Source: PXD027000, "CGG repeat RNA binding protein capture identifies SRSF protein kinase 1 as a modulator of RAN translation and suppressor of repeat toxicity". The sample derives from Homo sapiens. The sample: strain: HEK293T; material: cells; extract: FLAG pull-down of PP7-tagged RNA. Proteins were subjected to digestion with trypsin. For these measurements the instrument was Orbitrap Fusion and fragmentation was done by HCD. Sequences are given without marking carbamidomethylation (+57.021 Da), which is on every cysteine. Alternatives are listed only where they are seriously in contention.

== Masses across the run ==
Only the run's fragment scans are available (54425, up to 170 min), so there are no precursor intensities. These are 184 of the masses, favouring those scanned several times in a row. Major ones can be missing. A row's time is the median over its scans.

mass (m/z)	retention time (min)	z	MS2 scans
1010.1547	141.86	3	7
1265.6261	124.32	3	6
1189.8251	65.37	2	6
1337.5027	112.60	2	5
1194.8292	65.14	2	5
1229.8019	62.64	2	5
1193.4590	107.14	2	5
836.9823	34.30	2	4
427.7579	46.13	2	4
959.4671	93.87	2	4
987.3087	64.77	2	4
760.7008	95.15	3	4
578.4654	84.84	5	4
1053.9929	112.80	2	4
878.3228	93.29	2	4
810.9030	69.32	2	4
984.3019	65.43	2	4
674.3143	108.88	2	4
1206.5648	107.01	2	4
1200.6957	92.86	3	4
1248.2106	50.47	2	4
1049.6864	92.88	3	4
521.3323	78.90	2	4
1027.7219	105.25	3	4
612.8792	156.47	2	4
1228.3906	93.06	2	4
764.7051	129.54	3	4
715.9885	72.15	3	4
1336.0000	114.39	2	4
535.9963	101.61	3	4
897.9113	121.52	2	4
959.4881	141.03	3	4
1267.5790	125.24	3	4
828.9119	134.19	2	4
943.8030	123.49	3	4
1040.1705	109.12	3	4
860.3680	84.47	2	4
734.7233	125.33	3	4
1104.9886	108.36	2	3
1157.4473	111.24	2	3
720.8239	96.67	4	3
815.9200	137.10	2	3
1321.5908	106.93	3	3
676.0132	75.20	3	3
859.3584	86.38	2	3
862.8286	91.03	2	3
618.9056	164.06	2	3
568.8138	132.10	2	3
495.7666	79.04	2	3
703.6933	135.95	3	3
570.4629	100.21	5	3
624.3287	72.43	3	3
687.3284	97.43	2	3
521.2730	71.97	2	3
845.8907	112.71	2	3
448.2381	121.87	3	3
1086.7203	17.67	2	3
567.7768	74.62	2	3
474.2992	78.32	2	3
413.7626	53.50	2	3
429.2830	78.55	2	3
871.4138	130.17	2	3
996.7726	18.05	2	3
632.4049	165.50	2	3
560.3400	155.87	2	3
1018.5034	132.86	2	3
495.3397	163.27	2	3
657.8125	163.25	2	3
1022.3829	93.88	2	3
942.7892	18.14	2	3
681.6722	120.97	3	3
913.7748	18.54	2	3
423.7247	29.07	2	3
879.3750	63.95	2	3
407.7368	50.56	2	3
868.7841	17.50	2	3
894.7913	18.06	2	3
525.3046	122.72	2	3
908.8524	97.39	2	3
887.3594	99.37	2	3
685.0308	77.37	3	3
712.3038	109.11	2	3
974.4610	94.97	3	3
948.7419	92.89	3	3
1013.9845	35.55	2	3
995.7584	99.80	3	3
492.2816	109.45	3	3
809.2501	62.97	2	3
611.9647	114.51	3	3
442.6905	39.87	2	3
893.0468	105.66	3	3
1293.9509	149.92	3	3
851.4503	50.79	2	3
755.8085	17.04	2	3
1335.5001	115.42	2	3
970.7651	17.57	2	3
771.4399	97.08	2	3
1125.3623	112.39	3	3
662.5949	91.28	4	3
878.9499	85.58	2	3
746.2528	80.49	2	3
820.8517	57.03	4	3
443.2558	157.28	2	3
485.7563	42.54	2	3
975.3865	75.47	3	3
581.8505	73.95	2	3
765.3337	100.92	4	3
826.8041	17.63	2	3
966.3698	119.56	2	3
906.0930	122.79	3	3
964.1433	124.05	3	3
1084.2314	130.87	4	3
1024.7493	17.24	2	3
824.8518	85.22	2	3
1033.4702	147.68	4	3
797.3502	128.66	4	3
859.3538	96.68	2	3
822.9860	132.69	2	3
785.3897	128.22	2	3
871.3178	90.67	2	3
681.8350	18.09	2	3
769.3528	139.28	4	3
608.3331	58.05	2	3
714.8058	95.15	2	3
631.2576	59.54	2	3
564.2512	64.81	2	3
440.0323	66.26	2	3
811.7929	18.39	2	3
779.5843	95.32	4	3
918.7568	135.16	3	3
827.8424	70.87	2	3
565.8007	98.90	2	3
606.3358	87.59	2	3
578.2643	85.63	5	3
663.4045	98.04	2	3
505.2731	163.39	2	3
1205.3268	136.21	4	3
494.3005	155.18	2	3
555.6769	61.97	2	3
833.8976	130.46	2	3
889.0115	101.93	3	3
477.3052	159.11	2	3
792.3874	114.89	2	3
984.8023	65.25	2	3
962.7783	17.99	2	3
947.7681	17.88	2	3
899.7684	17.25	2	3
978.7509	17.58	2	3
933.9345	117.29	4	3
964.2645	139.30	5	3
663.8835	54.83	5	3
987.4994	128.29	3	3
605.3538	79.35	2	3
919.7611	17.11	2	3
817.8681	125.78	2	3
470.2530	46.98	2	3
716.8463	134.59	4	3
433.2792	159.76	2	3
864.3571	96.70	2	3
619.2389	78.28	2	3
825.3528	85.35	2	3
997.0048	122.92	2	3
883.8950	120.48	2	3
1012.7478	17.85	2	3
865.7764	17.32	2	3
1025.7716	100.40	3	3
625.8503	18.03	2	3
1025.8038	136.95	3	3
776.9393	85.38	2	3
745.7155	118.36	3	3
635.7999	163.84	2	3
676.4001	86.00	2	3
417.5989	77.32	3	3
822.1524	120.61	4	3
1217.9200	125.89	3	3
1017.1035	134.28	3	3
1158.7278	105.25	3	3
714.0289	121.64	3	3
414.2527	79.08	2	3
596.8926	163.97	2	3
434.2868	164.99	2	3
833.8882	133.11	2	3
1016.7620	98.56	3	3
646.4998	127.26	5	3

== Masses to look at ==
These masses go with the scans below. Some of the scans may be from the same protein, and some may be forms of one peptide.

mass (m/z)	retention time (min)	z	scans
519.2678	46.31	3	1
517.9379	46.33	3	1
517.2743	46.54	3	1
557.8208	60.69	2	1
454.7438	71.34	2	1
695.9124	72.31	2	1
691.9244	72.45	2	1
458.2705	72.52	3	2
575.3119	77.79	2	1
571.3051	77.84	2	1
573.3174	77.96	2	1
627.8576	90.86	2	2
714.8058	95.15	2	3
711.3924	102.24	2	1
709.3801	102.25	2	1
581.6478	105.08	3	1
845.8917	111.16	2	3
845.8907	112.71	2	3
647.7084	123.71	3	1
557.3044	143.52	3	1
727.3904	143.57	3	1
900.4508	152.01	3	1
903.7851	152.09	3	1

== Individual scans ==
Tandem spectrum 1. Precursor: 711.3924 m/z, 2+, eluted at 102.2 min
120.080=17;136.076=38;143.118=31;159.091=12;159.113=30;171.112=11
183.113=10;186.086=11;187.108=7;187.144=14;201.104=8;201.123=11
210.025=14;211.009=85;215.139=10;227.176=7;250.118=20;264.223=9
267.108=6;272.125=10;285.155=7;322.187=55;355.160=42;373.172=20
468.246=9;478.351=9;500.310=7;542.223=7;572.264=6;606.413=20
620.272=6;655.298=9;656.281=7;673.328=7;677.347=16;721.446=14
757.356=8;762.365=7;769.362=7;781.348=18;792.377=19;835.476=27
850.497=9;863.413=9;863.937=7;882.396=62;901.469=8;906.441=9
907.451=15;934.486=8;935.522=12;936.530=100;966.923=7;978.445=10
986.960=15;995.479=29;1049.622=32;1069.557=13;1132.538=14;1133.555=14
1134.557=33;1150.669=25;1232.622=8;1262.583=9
What each peak is:
- y2, 264.223
- y4, 478.351
- y6, 606.413
- y7, 721.446
- y8, 835.476
- y9, 936.530
- y10, 1049.622
- y11, 1150.669
- b3, 272.125
- b4, 373.172
- b4-18, 355.160
- b5-18, 468.246
Best match: GDVTITNDGATILK[Label:2H(4)] - confident
Source protein: T-complex protein 1 subunit alpha (TCP1, P17987) (or a close relative)

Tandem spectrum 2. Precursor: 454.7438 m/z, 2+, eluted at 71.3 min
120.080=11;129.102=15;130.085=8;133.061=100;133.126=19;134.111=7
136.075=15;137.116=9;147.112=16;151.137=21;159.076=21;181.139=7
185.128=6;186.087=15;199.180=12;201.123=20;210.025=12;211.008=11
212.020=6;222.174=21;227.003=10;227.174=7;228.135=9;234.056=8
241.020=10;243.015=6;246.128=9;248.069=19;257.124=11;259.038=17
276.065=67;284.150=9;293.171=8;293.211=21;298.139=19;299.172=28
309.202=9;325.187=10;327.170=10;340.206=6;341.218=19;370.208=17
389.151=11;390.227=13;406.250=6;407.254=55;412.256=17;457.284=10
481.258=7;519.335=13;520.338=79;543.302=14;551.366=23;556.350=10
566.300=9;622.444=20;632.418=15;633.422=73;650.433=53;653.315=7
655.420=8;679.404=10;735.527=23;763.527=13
What each peak is:
- y1, 151.137
- y2, 222.174
- y3, 293.211
- y4, 407.254
- y5, 520.338
- y6, 633.422
- b2, 276.065
- b3, 389.151
- y1-18, 133.126
- y1-17, 134.111
- y4-17, 390.227
- a2, 248.069
- internal-NAA, 257.124
- internal-INA, 299.172
- internal-LIN, 341.218
- internal-INAA, 370.208
- internal-LINA, 412.256
Best match: DCLINAAK[Label:2H(4)] - confident
Source protein: T-complex protein 1 subunit alpha (TCP1, P17987)

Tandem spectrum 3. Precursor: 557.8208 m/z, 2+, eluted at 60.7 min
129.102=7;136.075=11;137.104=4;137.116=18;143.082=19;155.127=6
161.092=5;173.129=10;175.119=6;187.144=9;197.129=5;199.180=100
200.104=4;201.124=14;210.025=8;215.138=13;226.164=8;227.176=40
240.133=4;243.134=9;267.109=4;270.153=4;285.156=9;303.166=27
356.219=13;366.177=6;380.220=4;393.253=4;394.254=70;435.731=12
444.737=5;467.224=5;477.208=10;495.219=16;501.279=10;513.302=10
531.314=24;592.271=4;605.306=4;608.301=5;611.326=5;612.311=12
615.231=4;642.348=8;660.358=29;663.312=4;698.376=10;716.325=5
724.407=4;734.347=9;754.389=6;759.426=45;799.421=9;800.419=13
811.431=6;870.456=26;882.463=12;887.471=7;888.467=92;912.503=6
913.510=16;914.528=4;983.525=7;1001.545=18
What each peak is:
- y1, 155.127
- y2, 226.164
- y4, 394.254
- y5, 531.314
- y6, 660.358
- y7, 759.426
- y7^2, 380.220
- y8, 888.467
- y8^2, 444.737
- y9, 1001.545
- y9^2, 501.279
- b2, 227.176
- b3, 356.219
- y1-18, 137.116
- y6-18, 642.348
- y8-18, 870.456
- y8-18^2, 435.731
- a2, 199.180
- internal-AA, 143.082
- internal-LE-28, 215.138
- internal-PAA, 240.133
- internal-LE, 243.134
- internal-EH, 267.109
- internal-VEH, 366.177
- internal-EVEH, 495.219
Best match: LLEVEHPAAK[Label:13C(6)15N(2)] - confident
Source protein: T-complex protein 1 subunit alpha (TCP1, P17987)

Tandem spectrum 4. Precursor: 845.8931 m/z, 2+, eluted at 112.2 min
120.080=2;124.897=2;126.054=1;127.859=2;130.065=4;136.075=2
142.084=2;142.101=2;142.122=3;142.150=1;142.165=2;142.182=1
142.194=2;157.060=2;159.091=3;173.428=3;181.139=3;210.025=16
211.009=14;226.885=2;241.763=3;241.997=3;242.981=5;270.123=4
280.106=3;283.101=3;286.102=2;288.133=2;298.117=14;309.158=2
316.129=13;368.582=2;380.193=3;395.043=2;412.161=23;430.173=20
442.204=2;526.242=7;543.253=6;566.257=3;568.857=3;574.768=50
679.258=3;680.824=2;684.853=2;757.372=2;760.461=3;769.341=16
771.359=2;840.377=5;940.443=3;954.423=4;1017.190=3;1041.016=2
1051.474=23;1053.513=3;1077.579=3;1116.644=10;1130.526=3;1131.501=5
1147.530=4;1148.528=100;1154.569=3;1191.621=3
What each peak is:
- y1, 181.139
- y6, 769.341
- y7, 840.377
- y8, 954.423
- y9, 1051.474
- y9^2, 526.242
- y10, 1148.528
- y10^2, 574.768
- b2, 316.129
- b3, 430.173
- b4, 543.253
- y10-18, 1130.526
- y10-17, 1131.501
- y10-17^2, 566.257
- b2-18, 298.117
- b3-18, 412.161
- a2, 288.133
- internal-PPN, 309.158
- internal-PPNA, 380.193
- imm(W), 159.091
Best match: EWNLPPNAPACMER[Label:13C(6)] - confident
Source protein: Methylosome protein WDR77 (WDR77, Q9BQA1)

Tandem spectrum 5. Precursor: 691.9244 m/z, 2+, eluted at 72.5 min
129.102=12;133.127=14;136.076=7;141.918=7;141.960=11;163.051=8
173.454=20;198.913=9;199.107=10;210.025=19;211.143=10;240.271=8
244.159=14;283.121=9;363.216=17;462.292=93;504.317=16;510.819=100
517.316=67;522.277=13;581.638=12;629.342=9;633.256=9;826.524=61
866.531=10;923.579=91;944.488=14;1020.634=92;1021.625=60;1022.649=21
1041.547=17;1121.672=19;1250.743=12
What each peak is:
- y5, 517.316
- y8, 826.524
- y9, 923.579
- y9^2, 462.292
- y10, 1020.634
- y10^2, 510.819
- y11, 1121.672
- y12, 1250.743
- b3, 363.216
- b8, 866.531
- b2-18, 244.159
- internal-TP, 199.107
- internal-PL, 211.143
- internal-PPPLV, 504.317
Best match: K[Label:2H(4)]ETPPPLVPPAAR[Label:13C(6)] - confident
Source protein: Methylosome protein WDR77 (WDR77, Q9BQA1)

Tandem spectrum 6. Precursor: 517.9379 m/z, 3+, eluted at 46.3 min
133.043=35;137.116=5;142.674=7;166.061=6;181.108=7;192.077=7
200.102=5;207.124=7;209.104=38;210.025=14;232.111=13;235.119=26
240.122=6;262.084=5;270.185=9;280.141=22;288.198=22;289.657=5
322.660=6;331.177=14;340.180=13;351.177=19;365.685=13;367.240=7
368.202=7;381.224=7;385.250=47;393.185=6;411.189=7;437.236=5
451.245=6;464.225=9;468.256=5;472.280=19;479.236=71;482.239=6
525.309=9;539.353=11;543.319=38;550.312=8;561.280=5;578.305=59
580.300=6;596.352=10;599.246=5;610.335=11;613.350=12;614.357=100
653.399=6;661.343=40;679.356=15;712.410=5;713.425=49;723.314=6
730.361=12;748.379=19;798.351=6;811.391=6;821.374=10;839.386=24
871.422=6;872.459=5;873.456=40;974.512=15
What each peak is:
- y2, 288.198
- y3, 385.250
- y4, 472.280
- y5, 543.319
- y6, 614.357
- y7, 713.425
- y8, 873.456
- y8^2, 437.236
- y9, 974.512
- b2, 209.104
- b3, 280.141
- b4, 351.177
- b5, 479.236
- b5^2, 240.122
- b6, 578.305
- b6^2, 289.657
- b7, 679.356
- b7^2, 340.180
- b8, 839.386
- y2-18, 270.185
- y3-18, 367.240
- y5-18, 525.309
- y6-18, 596.352
- b6-17, 561.280
- b7-18, 661.343
- b7-18^2, 331.177
- b8-18, 821.374
- b8-18^2, 411.189
- a2, 181.108
- a5, 451.245
- a6, 550.312
- a8, 811.391
- internal-AQ, 200.102
- internal-PH-28, 207.124
- internal-PH, 235.119
- internal-TC, 262.084
- imm(C(cam)), 133.043
Best match: AHAAQVTCVAASPHK[Label:2H(4)] - confident
Source protein: Methylosome protein WDR77 (WDR77, Q9BQA1)

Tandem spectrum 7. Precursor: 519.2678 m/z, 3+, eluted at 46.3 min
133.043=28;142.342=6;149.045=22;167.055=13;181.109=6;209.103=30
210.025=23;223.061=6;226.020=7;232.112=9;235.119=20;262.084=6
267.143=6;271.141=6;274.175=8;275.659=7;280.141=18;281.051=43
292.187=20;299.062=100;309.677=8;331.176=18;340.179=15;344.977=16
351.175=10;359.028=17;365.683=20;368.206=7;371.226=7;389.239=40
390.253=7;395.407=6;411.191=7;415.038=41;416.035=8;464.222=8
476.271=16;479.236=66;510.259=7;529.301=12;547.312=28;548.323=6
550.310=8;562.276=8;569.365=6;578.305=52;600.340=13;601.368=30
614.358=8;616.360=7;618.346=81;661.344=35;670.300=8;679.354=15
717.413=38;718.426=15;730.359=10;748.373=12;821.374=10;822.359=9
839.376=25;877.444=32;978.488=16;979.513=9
Relative to scan 6, the neutral mass is about 3.99 Da heavier. Shared peaks include that scan's b2, b3, b4, b5, b6, b7, b7^2 and b8. Shifted by that mass: scan 6's y2 to 292.187, y3 to 389.239, y4 to 476.271, y5 to 547.312, y6 to 618.346.
What each peak is:
- y2, 292.187
- y3, 389.239
- y4, 476.271
- y5, 547.312
- y6, 618.346
- y6^2, 309.677
- y7, 717.413
- y8, 877.444
- y9, 978.488
- b2, 209.103
- b3, 280.141
- b4, 351.175
- b5, 479.236
- b6, 578.305
- b7, 679.354
- b7^2, 340.179
- b8, 839.376
- y2-18, 274.175
- y3-18, 371.226
- y5-18, 529.301
- y6-18, 600.340
- b7-18, 661.344
- b7-18^2, 331.176
- b8-18, 821.374
- b8-17, 822.359
- b8-18^2, 411.191
- a2, 181.109
- a6, 550.310
- internal-PH, 235.119
- internal-TC, 262.084
- internal-AAQ, 271.141
- imm(C(cam)), 133.043
Best match: AHAAQVTCVAASPHK[Label:13C(6)15N(2)] - confident
Source protein: Methylosome protein WDR77 (WDR77, Q9BQA1)

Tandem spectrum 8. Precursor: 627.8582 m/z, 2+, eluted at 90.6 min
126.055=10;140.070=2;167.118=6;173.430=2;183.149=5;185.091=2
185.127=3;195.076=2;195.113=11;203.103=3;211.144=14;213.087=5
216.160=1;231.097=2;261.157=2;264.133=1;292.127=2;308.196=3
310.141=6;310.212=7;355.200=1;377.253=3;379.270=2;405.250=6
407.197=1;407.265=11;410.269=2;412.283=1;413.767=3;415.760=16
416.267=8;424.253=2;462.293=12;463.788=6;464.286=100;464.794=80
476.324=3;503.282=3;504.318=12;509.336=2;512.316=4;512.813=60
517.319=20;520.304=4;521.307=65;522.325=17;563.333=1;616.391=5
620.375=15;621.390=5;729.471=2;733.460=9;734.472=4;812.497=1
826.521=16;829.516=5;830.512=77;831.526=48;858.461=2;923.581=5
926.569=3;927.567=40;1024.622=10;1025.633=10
What each peak is:
- y1, 185.127
- y4, 424.253
- y5, 521.307
- y6, 620.375
- y7, 733.460
- y8, 830.512
- y8^2, 415.760
- y9, 927.567
- y9^2, 464.286
- y10, 1024.622
- y10^2, 512.813
- y11^2, 563.333
- b2, 231.097
- y1-18, 167.118
- b2-18, 213.087
- b3-18, 310.141
- b4-18, 407.197
- a2, 203.103
- internal-PL-28, 183.149
- internal-PP, 195.113
- internal-PL, 211.144
- internal-PPL, 308.196
- internal-PLV, 310.212
- internal-PPPL, 405.250
- internal-PPLV, 407.265
- internal-PPPLV, 504.318
- y10+i, 1025.633
Best match: ETPPPLVPPAAR[Label:13C(6)15N(4)] - confident
Source protein: Methylosome protein WDR77 (WDR77, Q9BQA1)

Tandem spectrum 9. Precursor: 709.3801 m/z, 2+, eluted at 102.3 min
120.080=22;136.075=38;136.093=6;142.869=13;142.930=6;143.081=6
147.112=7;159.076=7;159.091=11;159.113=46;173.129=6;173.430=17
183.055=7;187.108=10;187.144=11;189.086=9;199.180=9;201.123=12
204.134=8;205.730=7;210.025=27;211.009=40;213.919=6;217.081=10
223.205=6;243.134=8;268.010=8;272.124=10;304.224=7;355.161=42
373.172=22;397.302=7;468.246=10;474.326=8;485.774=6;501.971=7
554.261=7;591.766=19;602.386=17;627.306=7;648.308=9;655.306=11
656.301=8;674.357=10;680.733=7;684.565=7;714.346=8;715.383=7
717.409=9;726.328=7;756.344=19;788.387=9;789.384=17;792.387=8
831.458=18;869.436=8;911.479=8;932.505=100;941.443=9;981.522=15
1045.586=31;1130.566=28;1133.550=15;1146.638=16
Compared with scan 1, this peptide measures about 4.02 Da lighter. The peaks in common include scan 1's b3 and b4. Moved by the same mass: that scan's y4 to 474.326, y6 to 602.386, y7 to 717.409, y8 to 831.458, y9 to 932.505.
What each peak is:
- y1, 147.112
- y4, 474.326
- y6, 602.386
- y7, 717.409
- y8, 831.458
- y9, 932.505
- y10, 1045.586
- y11, 1146.638
- b3, 272.124
- b4, 373.172
- b4-18, 355.161
- b5-18, 468.246
Best match: GDVTITNDGATILK - confident
Source protein: T-complex protein 1 subunit alpha (TCP1, P17987) (or a close relative)

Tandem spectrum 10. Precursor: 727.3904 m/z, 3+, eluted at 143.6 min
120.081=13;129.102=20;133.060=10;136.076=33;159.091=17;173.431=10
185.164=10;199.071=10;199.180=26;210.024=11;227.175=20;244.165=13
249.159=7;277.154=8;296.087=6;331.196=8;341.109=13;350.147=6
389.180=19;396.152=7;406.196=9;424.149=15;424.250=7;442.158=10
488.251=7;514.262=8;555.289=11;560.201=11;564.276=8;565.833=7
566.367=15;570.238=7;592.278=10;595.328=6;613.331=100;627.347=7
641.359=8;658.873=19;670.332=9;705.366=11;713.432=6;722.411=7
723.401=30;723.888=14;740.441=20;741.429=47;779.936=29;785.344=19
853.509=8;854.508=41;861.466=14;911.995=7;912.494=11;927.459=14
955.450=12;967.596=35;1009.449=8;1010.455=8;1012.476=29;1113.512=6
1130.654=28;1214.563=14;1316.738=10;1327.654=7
What each peak is:
- y3, 424.250
- y4, 555.289
- y6, 785.344
- y8, 955.450
- y9, 1012.476
- y10, 1113.512
- y11, 1214.563
- y12, 1327.654
- b2, 227.175
- b7, 641.359
- b8, 740.441
- b9, 853.509
- b8-18, 722.411
- b8-17, 723.401
- a2, 199.180
Best match: ILATGANVILTTGGIDDMCLK[Label:2H(4)] - confident
Source protein: T-complex protein 1 subunit alpha (TCP1, P17987)

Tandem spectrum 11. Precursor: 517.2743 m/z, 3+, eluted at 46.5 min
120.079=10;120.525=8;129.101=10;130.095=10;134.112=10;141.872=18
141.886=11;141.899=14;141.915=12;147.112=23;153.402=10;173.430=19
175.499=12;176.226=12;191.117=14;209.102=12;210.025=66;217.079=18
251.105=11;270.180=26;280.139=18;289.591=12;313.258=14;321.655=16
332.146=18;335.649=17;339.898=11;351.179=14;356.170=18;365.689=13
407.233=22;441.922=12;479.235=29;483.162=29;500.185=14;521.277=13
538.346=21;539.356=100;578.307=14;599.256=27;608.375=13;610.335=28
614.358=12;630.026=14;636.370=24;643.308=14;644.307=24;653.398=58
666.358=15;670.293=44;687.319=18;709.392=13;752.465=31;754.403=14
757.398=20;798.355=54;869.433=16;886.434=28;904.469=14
What each peak is:
- y2, 313.258
- y4, 539.356
- y4^2, 270.180
- y5, 653.398
- y6, 752.465
- y11^2, 666.358
- b3, 356.170
- b5, 599.256
- b6, 670.293
- b6^2, 335.649
- b7, 798.355
- y1-17, 134.112
- y5-17, 636.370
- a2, 191.117
- imm(F), 120.079
Best match: AFHNEAQVNPER[Label:13C(6)]K[Label:2H(4)] - confident
Source protein: T-complex protein 1 subunit alpha (TCP1, P17987)

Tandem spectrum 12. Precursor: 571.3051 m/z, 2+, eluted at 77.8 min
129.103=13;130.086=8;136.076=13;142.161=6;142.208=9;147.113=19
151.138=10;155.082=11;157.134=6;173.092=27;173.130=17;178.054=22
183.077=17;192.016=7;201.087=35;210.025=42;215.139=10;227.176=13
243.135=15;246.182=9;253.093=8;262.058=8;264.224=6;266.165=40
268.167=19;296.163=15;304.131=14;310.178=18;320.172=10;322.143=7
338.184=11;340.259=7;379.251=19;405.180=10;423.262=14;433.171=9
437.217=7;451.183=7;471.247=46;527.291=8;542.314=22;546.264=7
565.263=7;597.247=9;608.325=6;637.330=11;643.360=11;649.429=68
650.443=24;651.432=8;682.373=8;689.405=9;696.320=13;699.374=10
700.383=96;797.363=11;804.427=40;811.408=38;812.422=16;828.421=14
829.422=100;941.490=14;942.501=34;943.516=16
What each peak is:
- y1, 147.113
- y2, 246.182
- y6, 689.405
- y7, 804.427
- y8, 941.490
- y8^2, 471.247
- b3, 338.184
- b6, 637.330
- b7, 797.363
- y1-18, 129.103
- y1-17, 130.086
- b3-18, 320.172
- a2, 173.130
Best match: SLHDALCVVK - confident
Source protein: T-complex protein 1 subunit alpha (TCP1, P17987)

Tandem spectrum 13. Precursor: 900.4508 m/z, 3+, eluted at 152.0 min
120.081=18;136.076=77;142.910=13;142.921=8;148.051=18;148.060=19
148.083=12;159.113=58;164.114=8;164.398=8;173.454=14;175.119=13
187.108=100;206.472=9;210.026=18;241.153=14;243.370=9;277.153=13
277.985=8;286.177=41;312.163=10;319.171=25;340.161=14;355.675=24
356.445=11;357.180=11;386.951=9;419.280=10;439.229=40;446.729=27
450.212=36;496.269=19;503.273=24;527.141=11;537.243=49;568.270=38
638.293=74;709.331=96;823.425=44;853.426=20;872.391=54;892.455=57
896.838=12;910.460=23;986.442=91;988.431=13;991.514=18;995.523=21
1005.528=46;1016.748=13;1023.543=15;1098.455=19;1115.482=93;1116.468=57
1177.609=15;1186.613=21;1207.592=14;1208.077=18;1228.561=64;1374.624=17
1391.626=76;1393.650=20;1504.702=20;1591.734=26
What each peak is:
- y1, 175.119
- y3, 319.171
- y4, 450.212
- y5, 537.243
- y6, 638.293
- y7, 709.331
- y8, 872.391
- y9, 986.442
- y10, 1115.482
- y11, 1228.561
- y12, 1391.626
- y13, 1504.702
- y14, 1591.734
- y24^2, 1207.592
- b2, 187.108
- b3, 286.177
- b10, 853.426
- b12, 995.523
- y10-17, 1098.455
- y12-17, 1374.624
- b14-18, 1177.609
- a2, 159.113
- internal-IY, 277.153
- internal-PGGGA, 340.161
- internal-PGGGAV, 439.229
- imm(Y), 136.076
Best match: SVVPGGGAVEAALSIYLENYATSMGSR - confident
Source protein: T-complex protein 1 subunit alpha (TCP1, P17987)

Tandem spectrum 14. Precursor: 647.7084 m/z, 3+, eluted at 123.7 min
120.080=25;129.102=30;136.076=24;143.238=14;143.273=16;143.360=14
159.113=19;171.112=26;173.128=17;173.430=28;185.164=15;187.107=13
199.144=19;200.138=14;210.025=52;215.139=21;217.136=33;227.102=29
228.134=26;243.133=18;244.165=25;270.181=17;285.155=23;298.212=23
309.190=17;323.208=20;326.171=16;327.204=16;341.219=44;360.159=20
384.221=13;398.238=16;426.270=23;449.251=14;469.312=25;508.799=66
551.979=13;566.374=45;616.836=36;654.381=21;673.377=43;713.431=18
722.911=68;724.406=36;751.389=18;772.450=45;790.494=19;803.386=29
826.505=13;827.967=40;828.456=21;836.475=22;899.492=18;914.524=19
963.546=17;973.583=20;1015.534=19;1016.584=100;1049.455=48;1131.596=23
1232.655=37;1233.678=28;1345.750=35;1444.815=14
What each peak is:
- y2, 298.212
- y3, 426.270
- y5, 654.381
- y6, 790.494
- y8, 1016.584
- y8^2, 508.799
- y9, 1131.596
- y10, 1232.655
- y10^2, 616.836
- y11, 1345.750
- y11^2, 673.377
- y12, 1444.815
- y12^2, 722.911
- y13^2, 772.450
- y14^2, 836.475
- y16^2, 914.524
- b2, 171.112
- b3, 270.181
- b4, 398.238
- y14-17^2, 827.967
- internal-VV, 199.144
- internal-VQ-28, 200.138
- internal-IT, 215.139
- internal-PE, 227.102
- internal-VQ, 228.134
- internal-GVQ, 285.155
- internal-VQV, 327.204
Best match: LGVQVVITDPEK[Label:13C(6)15N(2)]LDQIR[Label:13C(6)15N(4)] - confident
Source protein: T-complex protein 1 subunit alpha (TCP1, P17987)

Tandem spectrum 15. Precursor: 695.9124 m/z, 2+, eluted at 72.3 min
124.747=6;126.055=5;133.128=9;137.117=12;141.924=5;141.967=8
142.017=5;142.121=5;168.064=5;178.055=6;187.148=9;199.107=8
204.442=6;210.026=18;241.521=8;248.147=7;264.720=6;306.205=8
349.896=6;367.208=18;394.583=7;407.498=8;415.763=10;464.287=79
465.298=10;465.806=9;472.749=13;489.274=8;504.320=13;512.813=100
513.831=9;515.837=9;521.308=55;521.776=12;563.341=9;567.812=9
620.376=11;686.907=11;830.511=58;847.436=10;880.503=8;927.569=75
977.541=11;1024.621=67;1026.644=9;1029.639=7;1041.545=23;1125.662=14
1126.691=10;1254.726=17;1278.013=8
Against scan 8, the neutral mass is about 136.11 Da heavier. Shared peaks include scan 8's y6, y8, y8^2, y9, y9^2, y10, y10^2 and y11^2. Shifted by that mass: that scan's b2 to 367.208 (b3 here).
What each peak is:
- y5, 521.308
- y6, 620.376
- y8, 830.511
- y8^2, 415.763
- y9, 927.569
- y9^2, 464.287
- y10, 1024.621
- y10^2, 512.813
- y11, 1125.662
- y11^2, 563.341
- y12, 1254.726
- b3, 367.208
- b2-18, 248.147
- precursor-18^2, 686.907
- internal-TP, 199.107
- internal-PPPLV, 504.320
Best match: K[Label:13C(6)15N(2)]ETPPPLVPPAAR[Label:13C(6)15N(4)] - confident
Source protein: Methylosome protein WDR77 (WDR77, Q9BQA1)

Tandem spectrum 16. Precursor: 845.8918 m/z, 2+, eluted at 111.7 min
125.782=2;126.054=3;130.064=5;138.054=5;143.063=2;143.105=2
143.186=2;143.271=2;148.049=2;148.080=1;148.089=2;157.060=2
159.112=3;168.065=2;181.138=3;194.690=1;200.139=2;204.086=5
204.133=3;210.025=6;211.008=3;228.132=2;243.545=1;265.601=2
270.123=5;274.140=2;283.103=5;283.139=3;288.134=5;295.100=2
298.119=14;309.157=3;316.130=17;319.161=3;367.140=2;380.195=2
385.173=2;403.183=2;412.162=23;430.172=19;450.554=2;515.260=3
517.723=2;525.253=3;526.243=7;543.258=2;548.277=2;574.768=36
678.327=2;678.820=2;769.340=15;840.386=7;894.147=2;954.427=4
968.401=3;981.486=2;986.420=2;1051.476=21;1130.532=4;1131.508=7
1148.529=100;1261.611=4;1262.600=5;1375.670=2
The same precursor as scan 4. Recurring here: that scan's y1, y6, y7, y8, y9, y9^2, y10 and y10^2.
What each peak is:
- y1, 181.138
- y6, 769.340
- y7, 840.386
- y8, 954.427
- y9, 1051.476
- y9^2, 526.243
- y10, 1148.529
- y10^2, 574.768
- y11, 1261.611
- y12, 1375.670
- b2, 316.130
- b3, 430.172
- b4, 543.258
- y9-17^2, 517.723
- y10-18, 1130.532
- y10-17, 1131.508
- b2-18, 298.119
- b3-18, 412.162
- b4-18, 525.253
- a2, 288.134
- a4, 515.260
- internal-NL-28, 200.139
- internal-NL, 228.132
- internal-PNA, 283.139
- internal-PPN, 309.157
- internal-PPNA, 380.195
Best match: EWNLPPNAPACMER[Label:13C(6)] - confident
Source protein: Methylosome protein WDR77 (WDR77, Q9BQA1)

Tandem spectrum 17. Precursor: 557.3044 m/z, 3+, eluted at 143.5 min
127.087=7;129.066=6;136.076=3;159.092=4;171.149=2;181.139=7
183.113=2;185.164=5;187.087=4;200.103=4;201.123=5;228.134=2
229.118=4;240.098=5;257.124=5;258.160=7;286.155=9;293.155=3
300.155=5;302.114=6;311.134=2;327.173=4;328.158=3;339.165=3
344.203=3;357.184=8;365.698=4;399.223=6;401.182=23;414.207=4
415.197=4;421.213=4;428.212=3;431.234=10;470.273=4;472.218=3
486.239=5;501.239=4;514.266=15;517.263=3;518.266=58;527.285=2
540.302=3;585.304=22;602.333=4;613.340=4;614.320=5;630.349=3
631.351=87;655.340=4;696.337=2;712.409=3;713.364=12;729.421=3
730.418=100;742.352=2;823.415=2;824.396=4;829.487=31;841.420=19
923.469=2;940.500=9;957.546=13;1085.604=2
What each peak is:
- y1, 181.139
- y2, 344.203
- y3, 431.234
- y4, 518.266
- y5, 631.351
- y6, 730.418
- y7, 829.487
- y8, 957.546
- y9, 1085.604
- b2, 286.155
- b3, 401.182
- b4, 514.266
- b5, 585.304
- b6, 713.364
- b7, 841.420
- y2-17, 327.173
- y3-17, 414.207
- y4-17, 501.239
- y5-18, 613.340
- y5-17, 614.320
- y6-18, 712.409
- y8-18^2, 470.273
- b6-17, 696.337
- b7-18, 823.415
- b7-17, 824.396
- b8-17, 923.469
- a2, 258.160
- internal-LS-18, 183.113
- internal-AQ, 200.103
- internal-LS, 201.123
- internal-QV, 228.134
- internal-DL, 229.118
- internal-QQ, 257.124
- internal-DLA, 300.155
- internal-WD, 302.114
- internal-WDL, 415.197
- internal-DLAQ, 428.212
- internal-WDLA, 486.239
- imm(Y), 136.076
- imm(W), 159.092
Best match: VWDLAQQVVLSSYR[Label:13C(6)] - confident
Source protein: Methylosome protein WDR77 (WDR77, Q9BQA1)

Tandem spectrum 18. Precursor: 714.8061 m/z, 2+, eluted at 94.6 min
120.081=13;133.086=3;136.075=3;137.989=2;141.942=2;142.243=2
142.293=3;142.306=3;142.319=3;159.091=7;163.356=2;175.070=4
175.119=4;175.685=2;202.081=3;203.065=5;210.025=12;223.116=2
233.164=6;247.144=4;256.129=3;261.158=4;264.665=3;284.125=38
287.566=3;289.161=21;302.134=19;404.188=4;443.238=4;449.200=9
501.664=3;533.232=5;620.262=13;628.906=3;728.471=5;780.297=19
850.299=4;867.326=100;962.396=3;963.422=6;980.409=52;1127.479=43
What each peak is:
- y1, 175.119
- y2, 289.161
- y3, 404.188
- y4, 533.232
- y5, 620.262
- y6, 780.297
- y7, 867.326
- y8, 980.409
- y9, 1127.479
- b2, 203.065
- b3, 302.134
- b4, 449.200
- y7-17, 850.299
- y8-18, 962.396
- b3-18, 284.125
- a2, 175.070
- internal-FL-28, 233.164
- internal-VF, 247.144
- internal-FL, 261.158
- imm(F), 120.081
Best match: DSVFLSCSEDNR - confident
Source protein: Methylosome protein WDR77 (WDR77, Q9BQA1)

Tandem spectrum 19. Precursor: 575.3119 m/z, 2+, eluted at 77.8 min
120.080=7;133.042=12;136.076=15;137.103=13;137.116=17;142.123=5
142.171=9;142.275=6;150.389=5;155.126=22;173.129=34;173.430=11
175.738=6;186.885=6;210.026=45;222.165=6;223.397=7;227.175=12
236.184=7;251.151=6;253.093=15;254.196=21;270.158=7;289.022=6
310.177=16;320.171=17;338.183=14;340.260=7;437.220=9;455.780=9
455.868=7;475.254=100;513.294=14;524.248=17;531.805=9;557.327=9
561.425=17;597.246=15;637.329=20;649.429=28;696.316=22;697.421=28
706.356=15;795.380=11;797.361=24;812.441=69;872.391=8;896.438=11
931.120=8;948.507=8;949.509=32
Compared with scan 12, this peptide measures about 8.01 Da heavier. Shared peaks include scan 12's b3, b6 and b7. Shifted by that mass: that scan's y1 to 155.126, y2 to 254.196, y6 to 697.421, y7 to 812.441, y8 to 949.509.
What each peak is:
- y1, 155.126
- y2, 254.196
- y4, 513.294
- y6, 697.421
- y7, 812.441
- y8, 949.509
- y8^2, 475.254
- y9^2, 531.805
- b3, 338.183
- b5, 524.248
- b6, 637.329
- b7, 797.361
- b8, 896.438
- y1-18, 137.116
- y2-18, 236.184
- b3-18, 320.171
- a2, 173.129
- internal-LH, 251.151
- internal-HD, 253.093
- imm(C(cam)), 133.042
Best match: SLHDALCVVK[Label:13C(6)15N(2)] - confident
Source protein: T-complex protein 1 subunit alpha (TCP1, P17987)

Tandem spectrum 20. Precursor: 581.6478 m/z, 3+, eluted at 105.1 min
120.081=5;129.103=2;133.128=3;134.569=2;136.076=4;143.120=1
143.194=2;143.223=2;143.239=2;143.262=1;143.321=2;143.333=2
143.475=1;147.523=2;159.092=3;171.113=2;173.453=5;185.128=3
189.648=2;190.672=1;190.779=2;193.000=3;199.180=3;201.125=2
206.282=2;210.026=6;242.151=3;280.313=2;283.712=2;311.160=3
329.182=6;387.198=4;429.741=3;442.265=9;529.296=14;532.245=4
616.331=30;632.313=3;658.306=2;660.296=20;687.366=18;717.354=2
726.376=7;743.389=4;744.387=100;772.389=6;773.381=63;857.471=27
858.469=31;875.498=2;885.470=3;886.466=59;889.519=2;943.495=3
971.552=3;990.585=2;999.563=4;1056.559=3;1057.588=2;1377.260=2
What each peak is:
- y1, 185.128
- y2, 242.151
- y3, 329.182
- y4, 442.265
- y5, 529.296
- y6, 616.331
- y7, 687.366
- y8, 744.387
- y9, 857.471
- b4, 532.245
- b6, 660.296
- b7, 773.381
- b7^2, 387.198
- b8, 886.466
- b9, 999.563
- b10, 1056.559
- y8-18, 726.376
- a8, 858.469
- a9, 971.552
- internal-LG, 171.113
- internal-SL, 201.125
- imm(Y), 136.076
Best match: YR[Label:13C(6)15N(4)]SDGALLLGASSLSGR[Label:13C(6)15N(4)] - confident
Source protein: Methylosome protein WDR77 (WDR77, Q9BQA1)

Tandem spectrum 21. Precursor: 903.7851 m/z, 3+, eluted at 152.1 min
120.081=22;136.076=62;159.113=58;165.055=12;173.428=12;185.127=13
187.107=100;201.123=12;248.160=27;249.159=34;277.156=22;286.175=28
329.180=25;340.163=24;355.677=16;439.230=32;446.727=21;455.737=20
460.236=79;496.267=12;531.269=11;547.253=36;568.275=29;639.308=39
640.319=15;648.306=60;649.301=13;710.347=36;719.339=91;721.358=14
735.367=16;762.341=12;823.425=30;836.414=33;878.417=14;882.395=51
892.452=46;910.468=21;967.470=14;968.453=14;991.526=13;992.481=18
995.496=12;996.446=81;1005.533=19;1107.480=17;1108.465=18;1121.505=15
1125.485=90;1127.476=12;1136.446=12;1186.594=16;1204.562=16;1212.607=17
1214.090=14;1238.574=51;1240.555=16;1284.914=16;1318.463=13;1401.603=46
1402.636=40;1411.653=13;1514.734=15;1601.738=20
Against scan 13, this peptide measures about 10.00 Da heavier. The peaks in common include scan 13's b2 and b3. Shifted by that mass: that scan's y1 to 185.127, y3 to 329.180, y5 to 547.253, y6 to 648.306, y7 to 719.339.
What each peak is:
- y1, 185.127
- y3, 329.180
- y5, 547.253
- y6, 648.306
- y7, 719.339
- y8, 882.395
- y9, 996.446
- y10, 1125.485
- y11, 1238.574
- y13, 1514.734
- y14, 1601.738
- y24^2, 1212.607
- b2, 187.107
- b3, 286.175
- b12, 995.496
- y10-18, 1107.480
- y10-17, 1108.465
- a2, 159.113
- internal-LS, 201.123
- internal-IY-28, 249.159
- internal-IY, 277.156
- internal-PGGGA, 340.163
- internal-PGGGAV, 439.230
- imm(Y), 136.076
Best match: SVVPGGGAVEAALSIYLENYATSMGSR[Label:13C(6)15N(4)] - confident
Source protein: T-complex protein 1 subunit alpha (TCP1, P17987)

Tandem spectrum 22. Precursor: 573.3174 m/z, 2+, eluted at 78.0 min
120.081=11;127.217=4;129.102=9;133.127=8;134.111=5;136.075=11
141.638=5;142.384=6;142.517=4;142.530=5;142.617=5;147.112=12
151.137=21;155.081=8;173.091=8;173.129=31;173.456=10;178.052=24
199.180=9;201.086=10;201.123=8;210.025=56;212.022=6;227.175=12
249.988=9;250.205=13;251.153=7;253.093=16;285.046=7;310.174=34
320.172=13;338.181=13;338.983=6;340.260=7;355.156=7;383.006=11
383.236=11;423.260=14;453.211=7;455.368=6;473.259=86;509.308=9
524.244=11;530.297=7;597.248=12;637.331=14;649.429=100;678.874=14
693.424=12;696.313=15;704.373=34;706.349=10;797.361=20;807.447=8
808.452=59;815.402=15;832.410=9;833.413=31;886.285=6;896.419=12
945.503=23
Against scan 12, this peptide measures about 4.02 Da heavier. The peaks in common include scan 12's b3, b6 and b7. Moved by the same mass: scan 12's y1 to 151.137, y2 to 250.205, y6 to 693.424, y7 to 808.452, y8 to 945.503.
What each peak is:
- y1, 151.137
- y2, 250.205
- y4, 509.308
- y6, 693.424
- y7, 808.452
- y8, 945.503
- y8^2, 473.259
- b2, 201.123
- b3, 338.181
- b4, 453.211
- b5, 524.244
- b6, 637.331
- b7, 797.361
- b8, 896.419
- y1-18, 133.127
- y1-17, 134.111
- b3-18, 320.172
- a2, 173.129
Best match: SLHDALCVVK[Label:2H(4)] - confident
Source protein: T-complex protein 1 subunit alpha (TCP1, P17987)

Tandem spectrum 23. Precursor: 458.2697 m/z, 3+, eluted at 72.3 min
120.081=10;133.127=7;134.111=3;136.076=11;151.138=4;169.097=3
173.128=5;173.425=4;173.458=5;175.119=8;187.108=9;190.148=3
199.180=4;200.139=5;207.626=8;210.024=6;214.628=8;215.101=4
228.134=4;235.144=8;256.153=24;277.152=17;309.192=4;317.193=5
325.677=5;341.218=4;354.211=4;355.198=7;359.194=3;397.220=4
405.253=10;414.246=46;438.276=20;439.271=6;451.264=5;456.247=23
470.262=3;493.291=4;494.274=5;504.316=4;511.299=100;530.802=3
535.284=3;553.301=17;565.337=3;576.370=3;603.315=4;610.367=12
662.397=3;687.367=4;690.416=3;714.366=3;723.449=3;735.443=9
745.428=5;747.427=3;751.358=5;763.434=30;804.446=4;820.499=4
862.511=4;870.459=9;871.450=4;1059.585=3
What each peak is:
- y1, 175.119
- y3, 317.193
- y4, 414.246
- y4^2, 207.626
- y5, 511.299
- y5^2, 256.153
- y6, 610.367
- y7, 723.449
- y8, 820.499
- b3, 359.194
- b4, 456.247
- b5, 553.301
- b5^2, 277.152
- b6^2, 325.677
- b7, 763.434
- b8, 862.511
- y4-17, 397.220
- y5-17, 494.274
- b5-18, 535.284
- b7-18, 745.428
- a7, 735.443
- internal-PA, 169.097
- internal-PPPLV, 504.316
Best match: KETPPPLVPPAAR - confident
Source protein: Methylosome protein WDR77 (WDR77, Q9BQA1)

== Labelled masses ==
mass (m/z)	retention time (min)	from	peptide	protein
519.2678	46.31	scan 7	AHAAQVTCVAASPHK[Label:13C(6)15N(2)]	WDR77
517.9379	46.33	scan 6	AHAAQVTCVAASPHK[Label:2H(4)]	WDR77
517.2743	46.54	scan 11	AFHNEAQVNPER[Label:13C(6)]K[Label:2H(4)]	TCP1
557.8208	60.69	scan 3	LLEVEHPAAK[Label:13C(6)15N(2)]	TCP1
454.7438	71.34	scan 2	DCLINAAK[Label:2H(4)]	TCP1
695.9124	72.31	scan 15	K[Label:13C(6)15N(2)]ETPPPLVPPAAR[Label:13C(6)15N(4)]	WDR77
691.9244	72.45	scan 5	K[Label:2H(4)]ETPPPLVPPAAR[Label:13C(6)]	WDR77
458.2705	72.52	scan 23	KETPPPLVPPAAR	WDR77
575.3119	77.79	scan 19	SLHDALCVVK[Label:13C(6)15N(2)]	TCP1
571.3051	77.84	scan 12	SLHDALCVVK	TCP1
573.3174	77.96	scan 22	SLHDALCVVK[Label:2H(4)]	TCP1
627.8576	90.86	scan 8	ETPPPLVPPAAR[Label:13C(6)15N(4)]	WDR77
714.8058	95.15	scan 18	DSVFLSCSEDNR	WDR77
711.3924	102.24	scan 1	GDVTITNDGATILK[Label:2H(4)]	TCP1 (or a close relative)
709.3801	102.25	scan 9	GDVTITNDGATILK	TCP1 (or a close relative)
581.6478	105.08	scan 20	YR[Label:13C(6)15N(4)]SDGALLLGASSLSGR[Label:13C(6)15N(4)]	WDR77
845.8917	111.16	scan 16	EWNLPPNAPACMER[Label:13C(6)]	WDR77
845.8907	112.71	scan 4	EWNLPPNAPACMER[Label:13C(6)]	WDR77
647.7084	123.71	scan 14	LGVQVVITDPEK[Label:13C(6)15N(2)]LDQIR[Label:13C(6)15N(4)]	TCP1
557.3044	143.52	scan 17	VWDLAQQVVLSSYR[Label:13C(6)]	WDR77
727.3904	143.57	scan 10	ILATGANVILTTGGIDDMCLK[Label:2H(4)]	TCP1
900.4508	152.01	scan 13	SVVPGGGAVEAALSIYLENYATSMGSR	TCP1
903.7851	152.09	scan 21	SVVPGGGAVEAALSIYLENYATSMGSR[Label:13C(6)15N(4)]	TCP1

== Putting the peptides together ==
- Scans 1, 2, 3, 9, 10, 11, 12, 13, 14, 19, 21 and 22: 8 peptides of T-complex protein 1 subunit alpha (TCP1, P17987). These scans cover residues 50-73, 146-153, 248-264, 278-298, 391-400, 407-433 and 469-481 of its 556 residues. 1 of the peptides could also come from a close relative.
- Scans 4, 5, 6, 7, 8, 15, 16, 17, 18, 20 and 23: 7 peptides of Methylosome protein WDR77 (WDR77, Q9BQA1). These scans cover residues 3-29, 36-52 and 151-191 of its 342 residues.